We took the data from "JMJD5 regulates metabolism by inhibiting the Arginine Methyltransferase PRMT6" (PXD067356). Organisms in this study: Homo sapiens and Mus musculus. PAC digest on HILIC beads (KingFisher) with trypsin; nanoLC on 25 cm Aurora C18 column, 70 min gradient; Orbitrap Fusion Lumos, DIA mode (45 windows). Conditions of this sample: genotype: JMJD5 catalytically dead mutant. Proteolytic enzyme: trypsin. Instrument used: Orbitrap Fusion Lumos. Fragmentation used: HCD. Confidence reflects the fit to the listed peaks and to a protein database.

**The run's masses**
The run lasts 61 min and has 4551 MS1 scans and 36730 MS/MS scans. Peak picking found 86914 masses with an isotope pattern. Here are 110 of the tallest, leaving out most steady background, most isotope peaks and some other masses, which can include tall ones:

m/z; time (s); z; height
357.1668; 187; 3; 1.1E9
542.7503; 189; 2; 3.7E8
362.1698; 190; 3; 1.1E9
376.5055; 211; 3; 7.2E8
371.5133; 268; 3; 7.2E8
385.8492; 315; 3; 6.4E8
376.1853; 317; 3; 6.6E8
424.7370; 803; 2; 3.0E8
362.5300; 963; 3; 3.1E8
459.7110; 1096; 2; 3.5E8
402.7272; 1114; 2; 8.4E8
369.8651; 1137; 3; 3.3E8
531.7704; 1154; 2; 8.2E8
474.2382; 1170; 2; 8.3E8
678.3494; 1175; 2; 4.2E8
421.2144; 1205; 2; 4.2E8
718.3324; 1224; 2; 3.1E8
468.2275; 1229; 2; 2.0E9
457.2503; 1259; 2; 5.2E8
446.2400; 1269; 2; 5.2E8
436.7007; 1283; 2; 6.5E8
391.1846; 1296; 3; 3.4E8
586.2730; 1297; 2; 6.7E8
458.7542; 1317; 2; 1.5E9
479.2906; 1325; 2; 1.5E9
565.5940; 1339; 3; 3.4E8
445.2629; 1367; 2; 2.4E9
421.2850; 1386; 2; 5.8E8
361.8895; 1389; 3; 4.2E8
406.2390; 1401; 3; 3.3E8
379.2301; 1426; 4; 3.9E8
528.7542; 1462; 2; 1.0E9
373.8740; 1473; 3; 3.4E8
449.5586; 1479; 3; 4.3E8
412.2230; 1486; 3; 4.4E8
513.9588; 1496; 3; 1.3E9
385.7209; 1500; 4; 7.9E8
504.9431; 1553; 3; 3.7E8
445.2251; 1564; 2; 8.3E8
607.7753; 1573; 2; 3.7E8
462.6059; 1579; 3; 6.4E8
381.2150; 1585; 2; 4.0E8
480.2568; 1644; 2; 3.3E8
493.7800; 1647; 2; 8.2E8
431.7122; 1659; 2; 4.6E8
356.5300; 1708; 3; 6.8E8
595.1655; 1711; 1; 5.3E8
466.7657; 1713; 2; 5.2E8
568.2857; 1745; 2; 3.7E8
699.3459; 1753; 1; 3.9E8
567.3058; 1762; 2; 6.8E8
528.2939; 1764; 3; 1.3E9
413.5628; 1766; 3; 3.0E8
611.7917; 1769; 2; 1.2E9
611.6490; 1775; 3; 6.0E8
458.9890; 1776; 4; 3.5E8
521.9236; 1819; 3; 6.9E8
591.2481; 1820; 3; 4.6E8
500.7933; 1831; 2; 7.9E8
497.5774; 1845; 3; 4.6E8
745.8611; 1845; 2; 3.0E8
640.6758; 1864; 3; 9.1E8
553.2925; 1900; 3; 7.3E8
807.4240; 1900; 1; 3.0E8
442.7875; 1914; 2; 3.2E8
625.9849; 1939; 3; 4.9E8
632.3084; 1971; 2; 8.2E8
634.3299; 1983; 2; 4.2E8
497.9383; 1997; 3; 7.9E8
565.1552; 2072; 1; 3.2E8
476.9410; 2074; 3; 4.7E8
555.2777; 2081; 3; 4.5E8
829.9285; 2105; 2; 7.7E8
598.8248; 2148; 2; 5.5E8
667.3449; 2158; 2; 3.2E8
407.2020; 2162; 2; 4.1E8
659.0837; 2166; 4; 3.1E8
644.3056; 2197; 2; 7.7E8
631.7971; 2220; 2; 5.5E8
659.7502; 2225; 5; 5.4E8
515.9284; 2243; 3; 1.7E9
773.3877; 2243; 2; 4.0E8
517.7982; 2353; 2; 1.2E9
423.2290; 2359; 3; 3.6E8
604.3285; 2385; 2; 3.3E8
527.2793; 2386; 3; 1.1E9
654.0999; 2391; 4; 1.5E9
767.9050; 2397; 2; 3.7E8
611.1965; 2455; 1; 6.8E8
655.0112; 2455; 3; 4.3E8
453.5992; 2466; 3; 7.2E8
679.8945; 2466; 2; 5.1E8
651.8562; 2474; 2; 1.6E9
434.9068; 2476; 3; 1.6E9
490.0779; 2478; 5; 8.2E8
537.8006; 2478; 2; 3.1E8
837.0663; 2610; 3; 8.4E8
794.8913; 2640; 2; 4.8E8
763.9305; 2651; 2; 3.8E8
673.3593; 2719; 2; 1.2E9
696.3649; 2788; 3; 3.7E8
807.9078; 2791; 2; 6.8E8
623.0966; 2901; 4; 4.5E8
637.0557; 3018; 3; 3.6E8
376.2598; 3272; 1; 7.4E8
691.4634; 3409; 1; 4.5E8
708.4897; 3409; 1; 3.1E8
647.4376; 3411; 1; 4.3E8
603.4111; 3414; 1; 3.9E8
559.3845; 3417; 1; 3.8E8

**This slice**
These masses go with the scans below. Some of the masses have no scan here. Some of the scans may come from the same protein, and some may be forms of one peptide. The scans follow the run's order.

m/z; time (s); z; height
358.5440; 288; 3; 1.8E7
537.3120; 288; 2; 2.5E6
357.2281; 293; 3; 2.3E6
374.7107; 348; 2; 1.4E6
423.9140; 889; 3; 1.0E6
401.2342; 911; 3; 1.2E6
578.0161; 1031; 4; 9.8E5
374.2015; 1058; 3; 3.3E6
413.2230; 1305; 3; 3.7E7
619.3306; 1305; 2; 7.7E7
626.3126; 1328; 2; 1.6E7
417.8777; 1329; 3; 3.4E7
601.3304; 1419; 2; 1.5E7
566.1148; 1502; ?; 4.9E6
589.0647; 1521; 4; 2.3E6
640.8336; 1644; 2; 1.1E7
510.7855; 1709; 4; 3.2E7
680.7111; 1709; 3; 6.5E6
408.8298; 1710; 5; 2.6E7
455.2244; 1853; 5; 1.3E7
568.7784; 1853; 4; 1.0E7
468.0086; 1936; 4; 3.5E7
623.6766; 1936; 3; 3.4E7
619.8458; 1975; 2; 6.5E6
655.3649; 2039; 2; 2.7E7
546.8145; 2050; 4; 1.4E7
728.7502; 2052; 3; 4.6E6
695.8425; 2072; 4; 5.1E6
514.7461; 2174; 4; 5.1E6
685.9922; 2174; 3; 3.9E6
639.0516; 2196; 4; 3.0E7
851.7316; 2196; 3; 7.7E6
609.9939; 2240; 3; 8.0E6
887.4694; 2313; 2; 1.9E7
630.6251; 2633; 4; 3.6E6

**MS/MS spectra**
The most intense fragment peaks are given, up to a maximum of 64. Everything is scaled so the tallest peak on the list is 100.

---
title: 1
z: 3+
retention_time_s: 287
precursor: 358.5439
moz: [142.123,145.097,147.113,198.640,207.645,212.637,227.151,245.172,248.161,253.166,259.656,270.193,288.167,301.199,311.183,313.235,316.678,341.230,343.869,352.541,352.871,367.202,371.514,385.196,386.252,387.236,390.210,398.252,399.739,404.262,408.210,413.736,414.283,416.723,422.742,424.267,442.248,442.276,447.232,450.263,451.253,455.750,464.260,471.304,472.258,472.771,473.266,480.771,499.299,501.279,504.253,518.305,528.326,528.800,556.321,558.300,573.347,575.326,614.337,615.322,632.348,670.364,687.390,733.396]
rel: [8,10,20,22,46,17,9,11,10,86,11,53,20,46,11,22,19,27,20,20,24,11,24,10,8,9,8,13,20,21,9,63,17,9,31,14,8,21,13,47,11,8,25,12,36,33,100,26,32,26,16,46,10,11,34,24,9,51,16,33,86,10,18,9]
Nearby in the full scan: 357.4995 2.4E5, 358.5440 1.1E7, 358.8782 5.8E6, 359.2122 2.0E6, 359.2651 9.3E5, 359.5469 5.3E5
Assignment: LRATGGNRTK
Probability correct: 99%
Alternative assignments: none
Source protein: Small ribosomal subunit protein uS11 (RPS14, P62263)
Labelled peaks: 253.17 b2-NH3 | 632.35 y6 | 413.74 b8(2+) | 270.19 b2 | 575.33 y5 | 518.31 y4 | 472.26 y9-NH3(2+) | 556.32 b6 | 615.32 y6-NH3 | 499.30 b5 | 341.23 b3 | 501.28 y4-NH3 | 480.77 y9(2+) | 464.26 b9(2+) | 558.30 y5-NH3 | 352.87 p-NH3(3+) | 313.24 a3 | 404.26 y3 | 442.28 b4 | 147.11 y1 | 288.17 y5(2+) | 352.54 p-H2O(3+) | 316.68 y6(2+) | 212.64 b4-H2O(2+) | 414.28 a4 | 614.34 y6-H2O | 424.27 b4-H2O | 471.30 a5 | 367.20 y7(2+) | 259.66 y4(2+) | 248.16 y2 | 528.33 a6 | 385.20 int GGNR | 670.36 b7 | 733.40 y7 | 387.24 y3-NH3 | 386.25 y3-H2O | 455.75 b9-NH3(2+)

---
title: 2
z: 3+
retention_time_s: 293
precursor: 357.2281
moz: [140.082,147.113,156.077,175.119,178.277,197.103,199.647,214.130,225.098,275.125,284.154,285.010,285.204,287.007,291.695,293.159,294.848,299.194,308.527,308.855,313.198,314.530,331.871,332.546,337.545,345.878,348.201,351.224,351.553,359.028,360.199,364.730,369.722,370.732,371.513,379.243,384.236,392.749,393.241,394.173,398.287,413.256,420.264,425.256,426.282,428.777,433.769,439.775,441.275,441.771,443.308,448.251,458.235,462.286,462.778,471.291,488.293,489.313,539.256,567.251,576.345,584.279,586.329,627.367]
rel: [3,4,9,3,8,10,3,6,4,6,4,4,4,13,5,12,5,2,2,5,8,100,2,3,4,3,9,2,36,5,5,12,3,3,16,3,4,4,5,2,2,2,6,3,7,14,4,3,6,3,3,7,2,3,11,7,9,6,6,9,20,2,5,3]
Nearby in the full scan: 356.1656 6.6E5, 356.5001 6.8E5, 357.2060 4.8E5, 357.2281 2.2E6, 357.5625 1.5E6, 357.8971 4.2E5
Assignment: GRVIRGQRK
Probability correct: 99%
Alternative assignments: none
Source protein: Large ribosomal subunit protein uL2 (RPL8, P62917)
Labelled peaks: 351.55 p-NH3(3+) | 428.78 y7(2+) | 197.10 b2-NH3 | 488.29 y4 | 313.20 b3 | 426.28 b4 | 214.13 b2 | 420.26 y7-NH3(2+) | 291.70 b5(2+) | 147.11 y1 | 384.24 b7(2+) | 285.20 a3 | 370.73 y6-NH3(2+) | 379.24 y6(2+) | 627.37 y5-NH3 | 462.29 b8(2+) | 398.29 a4 | 351.22 p-H2O(3+)

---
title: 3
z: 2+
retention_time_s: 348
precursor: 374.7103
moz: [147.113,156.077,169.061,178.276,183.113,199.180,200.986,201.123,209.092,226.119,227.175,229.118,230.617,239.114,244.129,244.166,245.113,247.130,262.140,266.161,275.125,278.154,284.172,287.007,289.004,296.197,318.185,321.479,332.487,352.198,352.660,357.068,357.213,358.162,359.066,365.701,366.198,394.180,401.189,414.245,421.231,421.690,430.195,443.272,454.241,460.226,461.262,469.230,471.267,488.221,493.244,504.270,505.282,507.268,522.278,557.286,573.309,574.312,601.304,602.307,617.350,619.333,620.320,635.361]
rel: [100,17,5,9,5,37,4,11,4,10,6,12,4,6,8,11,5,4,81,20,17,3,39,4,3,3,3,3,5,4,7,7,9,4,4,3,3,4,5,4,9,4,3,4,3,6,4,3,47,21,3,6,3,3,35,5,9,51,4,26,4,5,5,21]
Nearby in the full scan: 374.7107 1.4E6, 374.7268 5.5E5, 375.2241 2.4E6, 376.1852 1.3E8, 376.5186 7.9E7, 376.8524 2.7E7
Assignment: RVTGGMK
Probability correct: 85%
Alternative assignments: other (15%)
Source protein: Small ribosomal subunit protein uS11 (RPS14, P62263)
Labelled peaks: 147.11 y1 | 574.31 a6 | 471.27 b5 | 602.31 b6 | 443.27 a5 | 414.25 b4 | 454.24 b5-NH3 | 278.15 y2 | 366.20 p-NH3(2+) | 493.24 y5 | 365.70 p-H2O(2+)

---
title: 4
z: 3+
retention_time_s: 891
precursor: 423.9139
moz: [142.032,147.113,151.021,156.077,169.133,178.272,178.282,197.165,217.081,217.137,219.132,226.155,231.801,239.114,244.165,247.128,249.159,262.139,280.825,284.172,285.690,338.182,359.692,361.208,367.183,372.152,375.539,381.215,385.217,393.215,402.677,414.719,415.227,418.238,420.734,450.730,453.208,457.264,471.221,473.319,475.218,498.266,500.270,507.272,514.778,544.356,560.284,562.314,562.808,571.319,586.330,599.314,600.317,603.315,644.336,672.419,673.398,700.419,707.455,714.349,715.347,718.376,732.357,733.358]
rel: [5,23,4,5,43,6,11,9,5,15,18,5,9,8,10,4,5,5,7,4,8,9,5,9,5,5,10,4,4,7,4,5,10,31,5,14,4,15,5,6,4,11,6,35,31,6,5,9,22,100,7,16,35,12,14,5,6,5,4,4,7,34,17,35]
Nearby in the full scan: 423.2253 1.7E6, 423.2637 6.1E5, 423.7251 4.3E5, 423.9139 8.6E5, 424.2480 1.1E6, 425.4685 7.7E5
Assignment: KIDRIPERDK
Probability correct: 99%
Alternative assignments: none
Source protein: Regulator of nonsense transcripts 3B (UPF3B, Q9BZI7)
Labelled peaks: 571.32 y9(2+) | 514.78 y8(2+) | 418.24 y3 | 147.11 y1 | 562.81 y9-NH3(2+) | 457.26 y7(2+) | 644.34 y5 | 562.31 b9(2+) | 262.14 y2 | 381.22 y9(3+) | 385.22 int IDR

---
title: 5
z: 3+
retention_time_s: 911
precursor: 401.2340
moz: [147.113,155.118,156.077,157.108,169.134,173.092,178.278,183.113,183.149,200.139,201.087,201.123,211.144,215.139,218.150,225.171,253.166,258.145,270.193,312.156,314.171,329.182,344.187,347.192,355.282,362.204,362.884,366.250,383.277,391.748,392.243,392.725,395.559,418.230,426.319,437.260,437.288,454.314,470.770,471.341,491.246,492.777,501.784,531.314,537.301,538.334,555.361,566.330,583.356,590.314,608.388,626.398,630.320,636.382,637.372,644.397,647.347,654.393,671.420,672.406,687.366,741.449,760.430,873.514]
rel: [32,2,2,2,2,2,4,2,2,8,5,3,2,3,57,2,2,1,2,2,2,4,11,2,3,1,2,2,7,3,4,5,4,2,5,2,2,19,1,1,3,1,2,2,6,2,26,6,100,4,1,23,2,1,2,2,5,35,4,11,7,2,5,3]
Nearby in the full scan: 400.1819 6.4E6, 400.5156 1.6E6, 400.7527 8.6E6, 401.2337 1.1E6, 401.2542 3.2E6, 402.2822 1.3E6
Assignment: KAELLSREQK
Probability correct: 99%
Alternative assignments: none
Source protein: Anaphase-promoting complex subunit 7 (ANAPC7, Q9UJX3)
Labelled peaks: 147.11 y1 | 200.14 b2 | 537.30 y9(2+) | 647.35 y5 | 760.43 y6 | 329.18 b3 | 395.56 p-NH3(3+) | 873.51 y7 | 314.17 int AEL | 437.26 y7(2+) | 501.78 y8(2+) | 183.11 b2-NH3 | 630.32 y5-NH3 | 312.16 b3-NH3 | 258.15 y2-NH3 | 492.78 y8-H2O(2+)
Likely also present: RLIAEAK, 2+, precursor 400.75. Ions: 218.15 y2 | 270.19 b2 | 347.19 y3 | 383.28 b3 | 418.23 y4 | 454.31 b4 | 531.31 y5 | 583.36 b5 | 644.40 y6 | 654.39 b6

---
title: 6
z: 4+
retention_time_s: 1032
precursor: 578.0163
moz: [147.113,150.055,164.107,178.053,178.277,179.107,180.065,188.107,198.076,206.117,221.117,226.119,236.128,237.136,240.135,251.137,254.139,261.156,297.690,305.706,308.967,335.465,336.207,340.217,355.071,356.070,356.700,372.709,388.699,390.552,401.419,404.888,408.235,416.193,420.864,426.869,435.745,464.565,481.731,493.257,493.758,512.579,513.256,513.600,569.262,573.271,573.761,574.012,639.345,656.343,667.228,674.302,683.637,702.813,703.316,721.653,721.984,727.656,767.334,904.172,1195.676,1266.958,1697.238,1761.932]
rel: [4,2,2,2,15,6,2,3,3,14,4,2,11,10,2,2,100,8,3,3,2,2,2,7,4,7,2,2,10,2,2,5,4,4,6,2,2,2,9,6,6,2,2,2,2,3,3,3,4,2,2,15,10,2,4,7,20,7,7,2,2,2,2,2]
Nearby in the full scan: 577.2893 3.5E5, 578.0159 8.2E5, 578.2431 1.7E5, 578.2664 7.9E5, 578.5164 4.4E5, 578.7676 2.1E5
Assignment: TREVLRDDC(+57.02)SDGETREENK
Probability correct: 90%
Alternative assignments: none
Source protein: Isoform 3 of Zinc finger protein 655 (ZNF655, Q8N720-3)
Labelled peaks: 674.30 b11(2+) | 683.64 b17(3+) | 388.70 y6(2+) | 481.73 y8(2+) | 261.16 y2 | 767.33 b13(2+) | 721.65 b18(3+) | 493.76 b8(2+) iso1 | 493.26 b8(2+) | 703.32 b12(2+) iso1 | 147.11 y1 | 573.76 p-NH3(4+) | 574.01 p-NH3(4+) iso1 | 573.27 b9(2+) | 702.81 b12(2+) | 435.75 b7(2+)

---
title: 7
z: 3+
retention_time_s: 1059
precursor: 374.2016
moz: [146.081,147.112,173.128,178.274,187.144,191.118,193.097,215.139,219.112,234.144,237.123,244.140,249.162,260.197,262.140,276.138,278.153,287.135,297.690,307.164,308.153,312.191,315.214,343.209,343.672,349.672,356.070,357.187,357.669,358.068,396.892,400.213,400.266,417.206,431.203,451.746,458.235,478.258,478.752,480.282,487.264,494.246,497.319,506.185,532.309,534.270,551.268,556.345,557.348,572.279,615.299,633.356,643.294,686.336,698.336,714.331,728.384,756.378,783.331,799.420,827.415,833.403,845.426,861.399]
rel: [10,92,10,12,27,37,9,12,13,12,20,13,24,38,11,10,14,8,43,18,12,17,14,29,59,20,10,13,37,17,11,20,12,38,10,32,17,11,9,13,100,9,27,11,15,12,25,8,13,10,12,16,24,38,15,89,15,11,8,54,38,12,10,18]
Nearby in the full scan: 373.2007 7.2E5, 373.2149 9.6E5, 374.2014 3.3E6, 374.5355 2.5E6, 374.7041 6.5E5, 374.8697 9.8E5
Assignment: FAERHGYIK
Probability correct: 99%
Alternative assignments: none
Source protein: Large ribosomal subunit protein uL2 (RPL8, P62917)
Labelled peaks: 487.26 y8(2+) | 147.11 y1 | 260.20 y2 | 191.12 a2 | 451.75 y7(2+) | 349.67 b6(2+) | 861.40 b7 | 698.34 b6 | 357.19 int AER | 480.28 y4 | 219.11 b2 | 833.40 a7 | 478.26 y8-H2O(2+) | 431.20 b7(2+) | 494.25 int AERH | 478.75 y8-NH3(2+)

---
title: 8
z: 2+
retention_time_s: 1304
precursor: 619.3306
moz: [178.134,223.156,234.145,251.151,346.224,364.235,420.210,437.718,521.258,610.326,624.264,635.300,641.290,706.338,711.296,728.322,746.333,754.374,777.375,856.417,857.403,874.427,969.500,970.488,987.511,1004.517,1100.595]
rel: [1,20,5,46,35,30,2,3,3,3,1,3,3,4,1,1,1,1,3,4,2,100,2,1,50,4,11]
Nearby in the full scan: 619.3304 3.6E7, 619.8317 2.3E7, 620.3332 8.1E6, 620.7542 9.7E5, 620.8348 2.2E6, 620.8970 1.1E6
Assignment: HLIPAANTGESK
Probability correct: 99%
Alternative assignments: none
Source protein: 14-3-3 protein epsilon (YWHAE, P62258)
Labelled peaks: 874.43 y9 | 987.51 y10 | 251.15 b2 | 346.22 b3-H2O | 364.24 b3 | 223.16 a2 | 1100.60 y11 | 234.15 y2 | 856.42 y9-H2O | 1004.52 b10 | 706.34 y7 | 437.72 y9(2+) | 610.33 p-H2O(2+) | 777.38 y8 | 521.26 y5 | 635.30 y6 | 969.50 y10-H2O | 857.40 y9-NH3 | 420.21 y4 | 970.49 y10-NH3

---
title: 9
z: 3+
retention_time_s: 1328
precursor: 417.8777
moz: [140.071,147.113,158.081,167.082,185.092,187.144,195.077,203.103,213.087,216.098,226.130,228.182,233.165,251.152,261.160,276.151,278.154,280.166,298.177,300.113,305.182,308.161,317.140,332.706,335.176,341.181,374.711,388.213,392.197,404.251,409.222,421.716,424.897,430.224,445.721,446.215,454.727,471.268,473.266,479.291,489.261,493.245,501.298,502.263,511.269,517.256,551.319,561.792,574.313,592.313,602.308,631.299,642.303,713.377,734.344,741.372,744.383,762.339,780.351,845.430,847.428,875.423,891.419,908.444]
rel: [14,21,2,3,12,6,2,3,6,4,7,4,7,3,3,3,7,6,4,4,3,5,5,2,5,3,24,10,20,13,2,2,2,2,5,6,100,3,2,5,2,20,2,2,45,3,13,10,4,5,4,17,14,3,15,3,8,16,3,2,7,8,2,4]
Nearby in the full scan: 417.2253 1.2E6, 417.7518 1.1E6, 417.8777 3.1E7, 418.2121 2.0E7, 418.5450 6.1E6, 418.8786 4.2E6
Against scan 3, the neutral mass is about 503.21 Da heavier. The peaks in common include scan 3's y1, y2 and y5.
Assignment: ETIC(+57.02)RVTGGMK
Probability correct: 99%
Alternative assignments: none
Source protein: Small ribosomal subunit protein uS11 (RPS14, P62263)
Labelled peaks: 454.73 y8(2+) | 511.27 y9(2+) | 374.71 y7(2+) | 147.11 y1 | 493.25 y5 | 392.20 y4 | 642.30 b5-H2O | 561.79 y10(2+) | 278.15 y2 | 446.22 y8-NH3(2+) | 213.09 b2-H2O | 335.18 y3 | 317.14 int C(+57.02)R | 445.72 y8-H2O(2+) | 592.31 y6 | 216.10 int TGG | 908.44 y8 | 203.10 a2 | 741.37 b6-H2O | 341.18 y9(3+) | 517.26 int C(+57.02)RVT | 421.72 b7-H2O(2+) | 502.26 y9-H2O(2+) | 891.42 y8-NH3 | 430.22 int IC(+57.02)R

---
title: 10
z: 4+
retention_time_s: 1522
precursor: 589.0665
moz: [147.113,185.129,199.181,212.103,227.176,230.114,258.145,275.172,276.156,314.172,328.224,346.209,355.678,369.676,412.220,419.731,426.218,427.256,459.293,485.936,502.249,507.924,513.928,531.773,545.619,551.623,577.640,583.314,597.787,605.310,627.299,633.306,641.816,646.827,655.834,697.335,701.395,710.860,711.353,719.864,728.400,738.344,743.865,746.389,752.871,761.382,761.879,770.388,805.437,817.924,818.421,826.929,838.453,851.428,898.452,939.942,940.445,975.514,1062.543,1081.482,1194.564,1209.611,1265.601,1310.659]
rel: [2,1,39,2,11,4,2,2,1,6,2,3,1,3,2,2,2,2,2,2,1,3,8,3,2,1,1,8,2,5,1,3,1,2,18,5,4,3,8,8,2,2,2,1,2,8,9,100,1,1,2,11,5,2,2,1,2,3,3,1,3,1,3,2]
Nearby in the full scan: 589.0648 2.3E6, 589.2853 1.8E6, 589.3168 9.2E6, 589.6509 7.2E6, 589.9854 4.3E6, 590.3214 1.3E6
Assignment: IQRDVSHNHRLVPGPELEEK
Probability correct: 60%
Alternative assignments: other (40%)
Source protein: SRC kinase signaling inhibitor 1 (SRCIN1, Q9C0H9), if the peptide is right
Labelled peaks: 147.11 y1 | 258.15 y2-H2O | 728.40 b12(2+) | 898.45 y8 | 485.94 b12(3+) | 818.42 b7-H2O | 276.16 y2 | 805.44 b14(2+)

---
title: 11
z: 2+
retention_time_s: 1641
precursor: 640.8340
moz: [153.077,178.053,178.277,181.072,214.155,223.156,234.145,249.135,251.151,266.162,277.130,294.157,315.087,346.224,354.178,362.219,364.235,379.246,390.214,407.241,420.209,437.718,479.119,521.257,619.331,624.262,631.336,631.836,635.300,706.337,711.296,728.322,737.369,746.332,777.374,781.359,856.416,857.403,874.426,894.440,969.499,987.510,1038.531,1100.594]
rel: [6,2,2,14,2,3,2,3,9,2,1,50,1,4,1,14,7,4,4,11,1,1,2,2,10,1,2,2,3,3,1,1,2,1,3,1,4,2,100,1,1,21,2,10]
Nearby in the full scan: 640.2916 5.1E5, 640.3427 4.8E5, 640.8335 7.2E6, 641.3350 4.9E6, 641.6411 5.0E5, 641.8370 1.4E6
Against scan 8, the neutral mass is about 43.01 Da heavier. The peaks in common include scan 8's y5, y6, y7, y8, y9, y9(2+), y10 and y11. Moved by the same mass: that scan's b2 to 294.16, b3 to 407.24.
Assignment: (+43.01)-HLIPAANTGESK
Probability correct: 85%
Alternative assignments: other (15%)
Source protein: 14-3-3 protein epsilon (YWHAE, P62258)
Labelled peaks: 874.43 y9 | 294.16 b2 | 987.51 y10 | 181.07 b1 | 407.24 b3 | 1100.59 y11 | 153.08 a1 | 856.42 y9-H2O | 379.25 a3 | 706.34 y7 | 635.30 y6 | 777.37 y8 | 234.15 y2 | 857.40 y9-NH3 | 521.26 y5 | 266.16 a2 | 420.21 y4 | 354.18 int PAAN | 969.50 y10-H2O | 437.72 y9(2+)

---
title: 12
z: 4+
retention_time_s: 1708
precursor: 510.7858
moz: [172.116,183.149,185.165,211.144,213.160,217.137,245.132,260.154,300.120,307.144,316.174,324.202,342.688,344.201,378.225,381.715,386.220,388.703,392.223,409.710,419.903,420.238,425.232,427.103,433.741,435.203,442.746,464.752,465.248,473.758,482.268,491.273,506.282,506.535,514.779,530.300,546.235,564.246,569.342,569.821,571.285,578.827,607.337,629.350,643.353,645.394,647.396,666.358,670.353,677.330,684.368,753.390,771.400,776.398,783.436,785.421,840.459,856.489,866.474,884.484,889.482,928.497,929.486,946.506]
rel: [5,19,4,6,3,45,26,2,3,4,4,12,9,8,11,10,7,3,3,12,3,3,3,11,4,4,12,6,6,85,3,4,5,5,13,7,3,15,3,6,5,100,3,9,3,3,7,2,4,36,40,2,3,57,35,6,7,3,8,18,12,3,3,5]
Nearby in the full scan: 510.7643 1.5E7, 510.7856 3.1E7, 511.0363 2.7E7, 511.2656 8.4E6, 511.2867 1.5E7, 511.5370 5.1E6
Assignment: IGRIEDVTPIPSDSTRRK
Probability correct: 99%
Alternative assignments: none
Source protein: Small ribosomal subunit protein uS11 (RPS14, P62263)
Labelled peaks: 578.83 y10(2+) | 473.76 y8(2+) | 684.37 b6 | 783.44 b7 | 183.15 int PI-CO | 884.48 b8 | 324.20 y5(2+) | 442.75 b8(2+) | 381.72 y6(2+) | 629.35 y11(2+) | 342.69 b6(2+) | 866.47 b8-H2O | 647.40 y5 | 530.30 y9(2+) | 386.22 y10(3+) | 211.14 int PI | 464.75 y8-H2O(2+) | 465.25 y8-NH3(2+) | 569.82 y10-H2O(2+) | 506.54 p-NH3(4+) | 946.51 y8 | 506.28 p-H2O(4+) | 491.27 b9(2+) | 433.74 b8-H2O(2+) | 316.17 y8(3+) | 420.24 y11(3+) iso1 | 929.49 y8-NH3 | 569.34 b5 | 300.12 int PSD | 856.49 a8 | 392.22 b7(2+) | 928.50 y8-H2O | 482.27 b9-H2O(2+) | 419.90 y11(3+) | 425.23 y7(2+) | 666.36 b6-H2O

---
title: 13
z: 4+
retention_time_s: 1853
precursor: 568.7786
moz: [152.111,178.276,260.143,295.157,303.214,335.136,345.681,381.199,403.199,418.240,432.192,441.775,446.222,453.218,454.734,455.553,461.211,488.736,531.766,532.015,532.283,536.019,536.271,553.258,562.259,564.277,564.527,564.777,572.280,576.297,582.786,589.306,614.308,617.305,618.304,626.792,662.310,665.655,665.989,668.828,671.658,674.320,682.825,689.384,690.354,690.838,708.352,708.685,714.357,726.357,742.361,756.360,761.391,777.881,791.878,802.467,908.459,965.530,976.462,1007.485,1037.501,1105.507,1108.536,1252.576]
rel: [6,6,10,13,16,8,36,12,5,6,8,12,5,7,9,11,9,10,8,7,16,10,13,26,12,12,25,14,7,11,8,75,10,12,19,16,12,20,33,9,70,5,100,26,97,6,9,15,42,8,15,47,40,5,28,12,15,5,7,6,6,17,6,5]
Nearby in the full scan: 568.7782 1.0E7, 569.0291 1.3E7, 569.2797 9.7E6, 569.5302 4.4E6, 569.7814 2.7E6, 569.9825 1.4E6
Assignment: MKGDYHRYLAEFATGNDRK
Probability correct: 99%
Alternative assignments: none
Source protein: 14-3-3 protein epsilon (YWHAE, P62258)
Labelled peaks: 682.83 b11(2+) | 690.35 y6 | 589.31 y5 | 671.66 y17(3+) | 756.36 b12(2+) | 714.36 y18(3+) | 761.39 y7 | 345.68 y6(2+) | 791.88 b13(2+) | 564.53 p-NH3(4+) | 618.30 b10(2+) | 532.28 y4 | 303.21 y2 | 908.46 y8 | 564.78 p-NH3(4+) iso1 | 536.27 y18(4+) iso1 | 295.16 y5(2+) | 564.28 p-H2O(4+) | 381.20 y7(2+) | 455.55 b11(3+) | 536.02 y18(4+) | 260.14 b2 | 614.31 y15(3+) | 454.73 y8(2+) | 432.19 b4 | 582.79 b9(2+) | 572.28 y5-NH3 | 418.24 y3 | 1108.54 y10 | 152.11 y2(2+) | 1037.50 y9 | 446.22 y8-NH3(2+)
Likely also present: GNYILSAGVDK, 2+, precursor 568.80. Ions: 335.14 b3 | 576.30 y6 | 689.38 y7 | 802.47 y8 | 965.53 y9

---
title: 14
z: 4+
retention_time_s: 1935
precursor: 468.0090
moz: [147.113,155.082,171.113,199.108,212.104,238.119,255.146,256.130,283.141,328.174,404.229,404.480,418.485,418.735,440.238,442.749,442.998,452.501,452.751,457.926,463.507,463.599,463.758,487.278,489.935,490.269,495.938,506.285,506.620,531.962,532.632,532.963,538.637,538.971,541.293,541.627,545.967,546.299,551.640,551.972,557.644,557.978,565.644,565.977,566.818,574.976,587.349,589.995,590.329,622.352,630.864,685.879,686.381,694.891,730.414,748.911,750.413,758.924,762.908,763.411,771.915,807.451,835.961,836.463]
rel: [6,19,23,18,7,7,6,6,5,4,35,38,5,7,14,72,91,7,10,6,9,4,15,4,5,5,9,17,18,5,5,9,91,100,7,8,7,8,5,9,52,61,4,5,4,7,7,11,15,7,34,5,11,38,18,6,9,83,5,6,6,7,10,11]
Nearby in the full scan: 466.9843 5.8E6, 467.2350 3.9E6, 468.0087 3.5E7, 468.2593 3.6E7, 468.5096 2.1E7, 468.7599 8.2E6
Assignment: TPGPGAQSALRALARSGMK
Probability correct: 99%
Alternative assignments: none
Source protein: Small ribosomal subunit protein uS11 (RPS14, P62263)
Labelled peaks: 538.97 y16(3+) iso1 | 538.64 y16(3+) | 443.00 y18(4+) iso1 | 758.92 y15(2+) | 442.75 y18(4+) | 557.98 y17(3+) iso1 | 557.64 y17(3+) | 404.48 y16(4+) iso1 | 694.89 y13(2+) | 404.23 y16(4+) | 630.86 y12(2+) | 171.11 a2 | 155.08 int PG | 506.62 y15(3+) iso1 | 199.11 b2 | 730.41 y14(2+) | 506.29 y15(3+) | 463.76 p-NH3(4+) | 590.33 y18(3+) iso1 | 590.00 y18(3+) | 686.38 y13-NH3(2+) | 836.46 y17(2+) iso1 | 835.96 y17(2+) | 750.41 y15-NH3(2+) | 463.51 p-H2O(4+) | 622.35 y12-NH3(2+) | 238.12 b3-H2O | 212.10 int GPG | 587.35 y11(2+) | 418.74 y17(4+) iso1 | 574.98 b18(3+) | 807.45 y16(2+) | 256.13 b3 | 147.11 y1 | 283.14 int GPGA | 418.49 y17(4+) | 487.28 y14(3+) | 463.60 y13(3+)

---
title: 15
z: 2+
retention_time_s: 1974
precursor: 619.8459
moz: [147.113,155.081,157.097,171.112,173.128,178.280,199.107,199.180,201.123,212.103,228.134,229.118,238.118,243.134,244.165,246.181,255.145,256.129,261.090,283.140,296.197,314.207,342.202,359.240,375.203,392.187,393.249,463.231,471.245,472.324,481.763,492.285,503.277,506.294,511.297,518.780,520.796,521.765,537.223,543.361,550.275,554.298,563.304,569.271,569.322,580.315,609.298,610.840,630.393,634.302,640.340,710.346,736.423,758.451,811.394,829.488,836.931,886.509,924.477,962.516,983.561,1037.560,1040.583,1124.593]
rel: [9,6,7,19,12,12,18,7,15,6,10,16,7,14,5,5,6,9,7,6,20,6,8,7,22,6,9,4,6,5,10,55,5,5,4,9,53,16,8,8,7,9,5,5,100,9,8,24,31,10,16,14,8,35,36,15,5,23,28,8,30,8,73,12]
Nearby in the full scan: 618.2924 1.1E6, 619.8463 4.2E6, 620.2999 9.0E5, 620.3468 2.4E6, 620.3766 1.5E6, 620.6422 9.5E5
Compared with scan 14, this peptide measures about 630.33 Da lighter. Shared peaks include that scan's b2 and b3. Shifted by that mass, divided by the ion's charge: scan 14's y16(2+) to 492.29 (y10(2+) here), y17(2+) to 520.80 (y11(2+) here).
Assignment: TPGPGAQSALRAL
Probability correct: 99%
Alternative assignments: none
Source protein: Small ribosomal subunit protein uS11 (RPS14, P62263)
Labelled peaks: 569.32 y12(2+) | 1040.58 y11 | 492.29 y10(2+) | 520.80 y11(2+) | 758.45 y7 | 630.39 y6 | 983.56 y10 | 610.84 p-H2O(2+) | 886.51 y9 | 171.11 a2 | 199.11 b2 | 829.49 y8 | 228.13 a3 | 518.78 b11(2+) | 554.30 b12(2+) | 256.13 b3 | 609.30 b7 | 543.36 y5 | 238.12 b3-H2O | 359.24 y3 | 283.14 int GPGA | 155.08 int PG | 212.10 int GPG | 472.32 y4 | 463.23 b6-H2O

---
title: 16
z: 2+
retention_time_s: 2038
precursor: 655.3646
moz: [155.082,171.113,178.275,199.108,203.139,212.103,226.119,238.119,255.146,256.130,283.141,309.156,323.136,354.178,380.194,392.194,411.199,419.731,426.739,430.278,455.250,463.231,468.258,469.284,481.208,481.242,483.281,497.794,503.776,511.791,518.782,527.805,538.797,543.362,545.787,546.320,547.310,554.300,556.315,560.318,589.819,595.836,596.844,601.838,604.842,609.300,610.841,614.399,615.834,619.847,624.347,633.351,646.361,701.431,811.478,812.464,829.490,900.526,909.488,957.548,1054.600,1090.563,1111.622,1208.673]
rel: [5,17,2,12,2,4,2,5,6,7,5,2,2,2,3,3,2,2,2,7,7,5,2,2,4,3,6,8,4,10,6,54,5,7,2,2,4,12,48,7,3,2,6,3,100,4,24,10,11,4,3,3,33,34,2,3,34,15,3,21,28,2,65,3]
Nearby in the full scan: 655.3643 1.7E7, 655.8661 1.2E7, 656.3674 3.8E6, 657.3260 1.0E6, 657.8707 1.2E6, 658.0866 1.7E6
Against scan 15, this peptide measures about 71.04 Da heavier. Shared peaks include that scan's b2, b3, b7, b11(2+) and b12(2+). Moved by the same mass: scan 15's y3 to 430.28 (y4 here), y4 to 543.36 (y5 here), y5 to 614.40 (y6 here), y6 to 701.43 (y7 here), y7 to 829.49 (y8 here).
Assignment: TPGPGAQSALRALA
Probability correct: 99%
Alternative assignments: none
Source protein: Small ribosomal subunit protein uS11 (RPS14, P62263)
Labelled peaks: 604.84 y13(2+) | 1111.62 y12 | 527.81 y11(2+) | 556.32 y12(2+) | 701.43 y7 | 829.49 y8 | 646.36 p-H2O(2+) | 1054.60 y11 | 610.84 b13(2+) | 957.55 y10 | 171.11 a2 | 900.53 y9 | 199.11 b2 | 554.30 b12(2+) | 614.40 y6 | 256.13 b3 | 430.28 y4 | 543.36 y5 | 518.78 b11(2+) | 283.14 int GPGA | 155.08 int PG | 238.12 b3-H2O | 463.23 b6-H2O | 547.31 y12-H2O(2+) | 212.10 int GPG | 609.30 b7 | 812.46 y8-NH3 | 481.24 b6 | 380.19 int PGPGA | 601.84 b13-H2O(2+) | 1208.67 y13 | 392.19 b5-H2O | 203.14 y2 | 309.16 int PGPG | 354.18 int PGAQ | 595.84 y13-H2O(2+) | 811.48 y8-H2O | 1090.56 b12-NH3 | 226.12 int PGA | 545.79 b12-NH3(2+)

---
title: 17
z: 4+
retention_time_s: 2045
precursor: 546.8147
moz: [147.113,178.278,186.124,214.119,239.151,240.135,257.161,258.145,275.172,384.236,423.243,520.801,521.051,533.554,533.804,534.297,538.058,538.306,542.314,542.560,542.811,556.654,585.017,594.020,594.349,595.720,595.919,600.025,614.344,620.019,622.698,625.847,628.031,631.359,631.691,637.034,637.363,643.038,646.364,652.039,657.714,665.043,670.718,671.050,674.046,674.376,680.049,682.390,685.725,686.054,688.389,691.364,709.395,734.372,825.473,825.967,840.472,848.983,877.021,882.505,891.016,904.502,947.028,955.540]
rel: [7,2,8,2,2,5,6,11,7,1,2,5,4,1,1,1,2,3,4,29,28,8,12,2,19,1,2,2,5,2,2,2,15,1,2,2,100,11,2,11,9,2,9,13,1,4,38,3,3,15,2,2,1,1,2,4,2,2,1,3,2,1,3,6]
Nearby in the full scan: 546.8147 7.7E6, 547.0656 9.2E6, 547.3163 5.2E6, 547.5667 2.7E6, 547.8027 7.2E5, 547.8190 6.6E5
Assignment: NVIGARRASWRIISSIEQK
Probability correct: 99%
Alternative assignments: none
Source protein: 14-3-3 protein epsilon (YWHAE, P62258)
Labelled peaks: 637.36 b17(3+) | 680.05 b18(3+) | 542.56 p-NH3(4+) | 542.81 p-NH3(4+) iso1 | 594.35 b16(3+) | 258.15 y2-NH3 | 657.71 y17(3+) | 556.65 b15(3+) | 186.12 a2 | 147.11 y1 | 275.17 y2 | 955.54 b17(2+) | 257.16 y2-H2O | 542.31 p-H2O(4+) | 825.97 b15-NH3(2+) | 947.03 b17-NH3(2+) | 882.51 b16-NH3(2+) | 682.39 b12-NH3(2+) | 214.12 b2 | 423.24 b11(3+) | 625.85 b11-NH3(2+) | 620.02 y16(3+) | 891.02 b16(2+) | 691.36 y6 | 825.47 b15-H2O(2+) | 384.24 b7(2+) | 709.40 y12(2+)

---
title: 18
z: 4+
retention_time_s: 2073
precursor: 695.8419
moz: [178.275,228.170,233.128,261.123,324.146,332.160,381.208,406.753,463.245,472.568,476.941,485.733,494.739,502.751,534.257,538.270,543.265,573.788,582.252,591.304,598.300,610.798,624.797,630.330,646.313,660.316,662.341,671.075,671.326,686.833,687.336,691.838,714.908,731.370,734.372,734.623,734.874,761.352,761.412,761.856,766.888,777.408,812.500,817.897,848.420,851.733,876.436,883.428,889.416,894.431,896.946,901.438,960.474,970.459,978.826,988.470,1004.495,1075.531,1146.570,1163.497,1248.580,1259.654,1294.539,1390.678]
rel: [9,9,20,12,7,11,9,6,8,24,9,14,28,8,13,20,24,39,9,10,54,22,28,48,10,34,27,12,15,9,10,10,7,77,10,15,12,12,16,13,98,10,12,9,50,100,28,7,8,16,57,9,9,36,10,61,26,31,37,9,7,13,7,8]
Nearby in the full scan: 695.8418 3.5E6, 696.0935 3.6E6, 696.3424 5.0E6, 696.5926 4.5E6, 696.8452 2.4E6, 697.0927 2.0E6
Assignment: VKADRDESSPYAAMLAAQDVAQRC(+57.02)K
Probability correct: 99%
Alternative assignments: none
Source protein: Small ribosomal subunit protein uS11 (RPS14, P62263)
Labelled peaks: 851.73 y23(3+) | 766.89 y14(2+) | 731.37 y13(2+) | 988.47 b9 | 896.95 y16(2+) | 598.30 y16(3+) | 848.42 y15(2+) | 630.33 y11(2+) | 573.79 y10(2+) | 1146.57 y10 | 970.46 b9-H2O | 660.32 b12(2+) | 1075.53 y9 | 494.74 b9(2+) | 876.44 y7 | 624.80 b11(2+) | 662.34 y5 | 1004.50 y8 | 543.27 b10(2+) | 538.27 y9(2+) | 233.13 int PY-CO | 894.43 y24(3+) | 761.41 y6 | 671.33 y24(4+) iso1 | 485.73 b9-H2O(2+) | 761.86 b14(2+) iso1 | 534.26 b10-H2O(2+) | 1259.65 y11 | 671.08 y24(4+) | 261.12 int PY | 761.35 b14(2+) | 332.16 int PYA | 687.34 y12-NH3(2+) | 591.30 y4 | 381.21 y6(2+) | 228.17 b2 | 960.47 a9 | 817.90 b15(2+) | 686.83 b13-H2O(2+) | 901.44 b8 | 463.25 y3 | 1390.68 p(2+) | 502.75 y8(2+) | 1248.58 b11 | 883.43 b8-H2O

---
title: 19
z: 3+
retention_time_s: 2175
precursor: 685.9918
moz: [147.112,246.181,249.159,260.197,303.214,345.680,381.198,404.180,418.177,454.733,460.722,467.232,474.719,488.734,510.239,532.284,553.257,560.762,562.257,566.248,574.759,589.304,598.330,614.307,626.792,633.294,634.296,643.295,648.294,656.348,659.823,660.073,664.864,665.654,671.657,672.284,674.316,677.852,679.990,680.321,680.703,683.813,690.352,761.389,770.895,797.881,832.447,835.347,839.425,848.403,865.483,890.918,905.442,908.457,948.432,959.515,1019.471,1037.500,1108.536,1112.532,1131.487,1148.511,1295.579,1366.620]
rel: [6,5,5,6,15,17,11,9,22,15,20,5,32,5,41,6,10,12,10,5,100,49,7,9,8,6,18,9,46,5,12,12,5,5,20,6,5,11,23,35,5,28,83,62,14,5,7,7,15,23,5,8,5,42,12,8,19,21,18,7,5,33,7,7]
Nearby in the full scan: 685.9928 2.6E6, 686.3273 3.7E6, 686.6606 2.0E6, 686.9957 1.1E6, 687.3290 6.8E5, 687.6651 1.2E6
Relative to scan 13, this peptide measures about 216.13 Da lighter. Shared peaks include that scan's y6(2+), y7, y7(2+), y8, y8(2+), y9, y10 and y15(3+). Shifted by that mass, divided by the ion's charge: that scan's b9(2+) to 474.72 (b7(2+) here), b10(2+) to 510.24 (b8(2+) here), b11(2+) to 574.76 (b9(2+) here), b12(2+) to 648.29 (b10(2+) here), b13(2+) to 683.81 (b11(2+) here).
Assignment: (+43.01)-GDYHRYLAEFATGNDRK
Probability correct: 90%
Alternative assignments: none
Source protein: 14-3-3 protein epsilon (YWHAE, P62258)
Labelled peaks: 574.76 b9(2+) | 690.35 y6 | 761.39 y7 | 589.30 y5 | 648.29 b10(2+) | 908.46 y8 | 510.24 b8(2+) | 680.32 p-NH3(3+) | 1148.51 b9 | 474.72 b7(2+) | 683.81 b11(2+) | 679.99 p-H2O(3+) | 418.18 b6(2+) | 1037.50 y9 | 1019.47 b8 | 1108.54 y10 | 345.68 y6(2+) | 303.21 y2 | 454.73 y8(2+) | 839.43 y14(2+) | 770.90 y13(2+) | 948.43 b7 | 381.20 y7(2+) | 614.31 y15(3+) | 1366.62 b11 | 1295.58 b10 | 835.35 b6 | 532.28 y4 | 147.11 y1 | 672.28 b5 | 566.25 b9-NH3(2+) | 1131.49 b9-NH3

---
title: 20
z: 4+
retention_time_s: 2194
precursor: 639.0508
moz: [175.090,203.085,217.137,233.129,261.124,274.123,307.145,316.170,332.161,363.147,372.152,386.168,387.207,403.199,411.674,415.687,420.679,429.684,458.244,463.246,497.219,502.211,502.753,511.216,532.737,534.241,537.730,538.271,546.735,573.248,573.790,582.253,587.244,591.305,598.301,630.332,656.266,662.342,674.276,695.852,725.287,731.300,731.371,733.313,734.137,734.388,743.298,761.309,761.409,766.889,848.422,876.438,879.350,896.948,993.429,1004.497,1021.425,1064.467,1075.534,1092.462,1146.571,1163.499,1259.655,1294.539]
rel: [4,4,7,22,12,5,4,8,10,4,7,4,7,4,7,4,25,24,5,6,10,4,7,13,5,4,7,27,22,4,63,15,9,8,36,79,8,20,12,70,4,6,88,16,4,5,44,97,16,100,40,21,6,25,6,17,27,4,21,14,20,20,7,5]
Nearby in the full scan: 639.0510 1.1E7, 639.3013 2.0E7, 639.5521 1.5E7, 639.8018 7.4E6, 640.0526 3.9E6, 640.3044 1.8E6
Compared with scan 18, the neutral mass is about 227.16 Da lighter. Recurring here: scan 18's y10(2+), y11, y11(2+), y13(2+), y14(2+), y15(2+), y16(2+) and y16(3+). Moved by the same mass, divided by the ion's charge: that scan's b8 to 674.28 (b6 here), b9 to 761.31 (b7 here), b10(2+) to 429.68 (b8(2+) here), b11 to 1021.43 (b9 here), b11(2+) to 511.22 (b9(2+) here).
Assignment: ADRDESSPYAAMLAAQDVAQRC(+57.02)K
Probability correct: 99%
Alternative assignments: none
Source protein: Small ribosomal subunit protein uS11 (RPS14, P62263)
Labelled peaks: 766.89 y14(2+) | 761.31 b7 | 731.37 y13(2+) | 630.33 y11(2+) | 695.85 y12(2+) | 573.79 y10(2+) | 743.30 b7-H2O | 848.42 y15(2+) | 598.30 y16(3+) | 1021.43 b9 | 538.27 y9(2+) | 896.95 y16(2+) | 420.68 b8-H2O(2+) | 429.68 b8(2+) | 233.13 int PY-CO | 546.74 b10(2+) | 1075.53 y9 | 876.44 y7 | 1146.57 y10 | 1163.50 b11 | 662.34 y5 | 1004.50 y8 | 733.31 a7 | 761.41 y6 | 582.25 b11(2+) | 1092.46 b10 | 511.22 b9(2+) | 674.28 b6 | 261.12 int PY | 332.16 int PYA | 587.24 b5 | 656.27 b6-H2O | 591.31 y4 | 316.17 int AML | 537.73 b10-H2O(2+) | 1259.66 y11 | 502.75 y8(2+) | 372.15 b7-H2O(2+) | 387.21 int AAML | 993.43 a9 | 463.25 y3 | 1294.54 b12 | 274.12 int AAM | 502.21 b9-H2O(2+) | 403.20 int PYAA | 386.17 int AAQD | 175.09 int AM-CO | 573.25 b11-H2O(2+) | 307.15 y2 | 203.09 int AM | 534.24 int PYAAM | 1064.47 a10

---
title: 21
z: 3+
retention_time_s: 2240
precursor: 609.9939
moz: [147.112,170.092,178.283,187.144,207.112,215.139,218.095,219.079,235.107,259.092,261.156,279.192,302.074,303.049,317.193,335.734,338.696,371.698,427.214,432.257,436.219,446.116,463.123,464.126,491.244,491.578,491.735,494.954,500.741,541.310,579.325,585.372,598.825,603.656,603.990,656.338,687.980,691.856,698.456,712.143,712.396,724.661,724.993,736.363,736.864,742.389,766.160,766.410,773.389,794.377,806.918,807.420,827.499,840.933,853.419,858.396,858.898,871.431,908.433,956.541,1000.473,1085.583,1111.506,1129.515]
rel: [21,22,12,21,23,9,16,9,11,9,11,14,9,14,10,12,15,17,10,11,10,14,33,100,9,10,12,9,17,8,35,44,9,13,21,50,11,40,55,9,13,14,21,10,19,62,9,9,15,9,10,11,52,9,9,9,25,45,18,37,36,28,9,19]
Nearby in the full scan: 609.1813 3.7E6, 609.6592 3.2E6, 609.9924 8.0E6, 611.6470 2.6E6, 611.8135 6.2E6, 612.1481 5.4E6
Assignment: TLRTLLEEEYFREK as its M+1 isotope
Probability correct: 99%
Alternative assignments: none
Source protein: DNA mismatch repair protein Msh6 (MSH6, P52701)
Labelled peaks: 742.39 y5 | 698.46 b6 | 827.50 b7 | 871.43 y6 | 585.37 b5 | 956.54 b8 | 1000.47 y7 | 579.33 y4 | 1085.58 b9 | 187.14 a2 | 603.99 p-NH3(3+) | 147.11 y1 | 1129.52 y8 | 371.70 y5(2+) | 500.74 y7(2+) | 603.66 p-H2O(3+) | 491.74 y7-H2O(2+) | 807.42 y12(2+) iso1 | 432.26 y3 | 427.21 y6-H2O(2+) | 436.22 y6(2+) | 806.92 y12(2+) | 215.14 b2 | 853.42 y6-H2O | 259.09 int EE | 1111.51 y8-H2O | 840.93 b13(2+)

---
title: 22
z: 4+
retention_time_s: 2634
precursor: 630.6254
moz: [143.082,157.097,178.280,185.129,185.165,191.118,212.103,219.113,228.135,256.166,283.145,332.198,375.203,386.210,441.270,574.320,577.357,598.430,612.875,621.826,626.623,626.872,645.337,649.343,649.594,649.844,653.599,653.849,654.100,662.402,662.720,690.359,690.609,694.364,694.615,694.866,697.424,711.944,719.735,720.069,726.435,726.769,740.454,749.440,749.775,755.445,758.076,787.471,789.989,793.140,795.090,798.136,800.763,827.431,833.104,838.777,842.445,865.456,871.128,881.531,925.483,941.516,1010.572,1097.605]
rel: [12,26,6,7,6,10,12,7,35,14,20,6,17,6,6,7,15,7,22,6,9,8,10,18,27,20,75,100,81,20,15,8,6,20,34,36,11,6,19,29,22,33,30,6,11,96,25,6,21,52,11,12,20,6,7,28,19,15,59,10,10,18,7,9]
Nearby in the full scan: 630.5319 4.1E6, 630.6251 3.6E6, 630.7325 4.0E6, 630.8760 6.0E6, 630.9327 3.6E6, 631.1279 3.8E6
Assignment: (+43.01)-VISSANRAVVGVVAGGGRIDKPILK
Probability correct: 80%
Alternative assignments: other (20%)
Source protein: Large ribosomal subunit protein uL2 (RPL8, P62917), if the peptide is right
Labelled peaks: 755.45 y23(3+) | 793.14 y24(3+) | 228.14 int VAG | 726.77 y22(3+) iso1 | 740.45 y15(2+) | 726.44 y22(3+) | 612.88 y12(2+) | 789.99 y16(2+) | 842.45 b8 | 941.52 b9 | 577.36 y11(2+) | 256.17 b2 | 143.08 b1 | 697.42 y21(3+) | 1097.61 b11 | 598.43 y5 | 386.21 b7(2+) | 711.94 y14(2+)

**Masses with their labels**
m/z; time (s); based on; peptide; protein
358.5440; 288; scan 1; LRATGGNRTK; RPS14
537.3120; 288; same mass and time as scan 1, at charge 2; LRATGGNRTK; RPS14
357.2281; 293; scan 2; GRVIRGQRK; RPL8
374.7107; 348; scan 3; RVTGGMK; RPS14
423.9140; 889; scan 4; KIDRIPERDK; UPF3B
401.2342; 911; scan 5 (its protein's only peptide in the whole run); KAELLSREQK; ANAPC7 (rests on one peptide)
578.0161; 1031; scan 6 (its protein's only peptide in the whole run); TREVLRDDC(+57.02)SDGETREENK; ZNF655 (rests on one peptide)
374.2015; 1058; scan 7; FAERHGYIK; RPL8
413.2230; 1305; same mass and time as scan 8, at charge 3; HLIPAANTGESK; YWHAE
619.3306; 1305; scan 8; HLIPAANTGESK; YWHAE
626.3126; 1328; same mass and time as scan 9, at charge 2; ETIC(+57.02)RVTGGMK; RPS14
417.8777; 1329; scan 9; ETIC(+57.02)RVTGGMK; RPS14
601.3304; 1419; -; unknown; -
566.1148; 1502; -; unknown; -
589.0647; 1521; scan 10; IQRDVSHNHRLVPGPELEEK (uncertain); SRCIN1, if the peptide is right
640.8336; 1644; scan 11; (+43.01)-HLIPAANTGESK; YWHAE
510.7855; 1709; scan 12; IGRIEDVTPIPSDSTRRK; RPS14
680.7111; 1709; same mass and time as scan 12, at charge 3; IGRIEDVTPIPSDSTRRK; RPS14
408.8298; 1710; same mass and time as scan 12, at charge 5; IGRIEDVTPIPSDSTRRK; RPS14
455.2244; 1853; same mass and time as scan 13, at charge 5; MKGDYHRYLAEFATGNDRK; YWHAE
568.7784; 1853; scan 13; MKGDYHRYLAEFATGNDRK; YWHAE
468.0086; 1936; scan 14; TPGPGAQSALRALARSGMK; RPS14
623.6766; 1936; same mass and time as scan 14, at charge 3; TPGPGAQSALRALARSGMK; RPS14
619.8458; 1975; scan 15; TPGPGAQSALRAL; RPS14
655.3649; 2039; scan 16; TPGPGAQSALRALA; RPS14
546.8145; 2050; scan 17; NVIGARRASWRIISSIEQK; YWHAE
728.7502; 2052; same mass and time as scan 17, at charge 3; NVIGARRASWRIISSIEQK; YWHAE
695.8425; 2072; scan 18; VKADRDESSPYAAMLAAQDVAQRC(+57.02)K; RPS14
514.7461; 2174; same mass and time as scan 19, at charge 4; (+43.01)-GDYHRYLAEFATGNDRK; YWHAE
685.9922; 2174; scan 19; (+43.01)-GDYHRYLAEFATGNDRK; YWHAE
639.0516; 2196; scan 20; ADRDESSPYAAMLAAQDVAQRC(+57.02)K; RPS14
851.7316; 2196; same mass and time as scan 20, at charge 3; ADRDESSPYAAMLAAQDVAQRC(+57.02)K; RPS14
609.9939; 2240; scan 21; TLRTLLEEEYFREK as its M+1 isotope; MSH6
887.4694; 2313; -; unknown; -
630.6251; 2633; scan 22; (+43.01)-VISSANRAVVGVVAGGGRIDKPILK (uncertain); RPL8, if the peptide is right

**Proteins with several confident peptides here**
- Scans 1, 3, 9, 12, 14, 15, 16, 18 and 20: 9 peptides of Small ribosomal subunit protein uS11 (RPS14, P62263). These scans cover residues 51-86 and 97-143 of its 151 residues.
- Scans 2 and 7: 2 peptides of Large ribosomal subunit protein uL2 (RPL8, P62917). These scans cover residues 2-10 and 34-42 of its 257 residues. Scan 22 may belong here too.
- Scans 8, 11, 13, 17 and 19: 4 peptides of 14-3-3 protein epsilon (YWHAE, P62258). These scans cover residues 51-69, 107-118 and 124-142 of its 255 residues.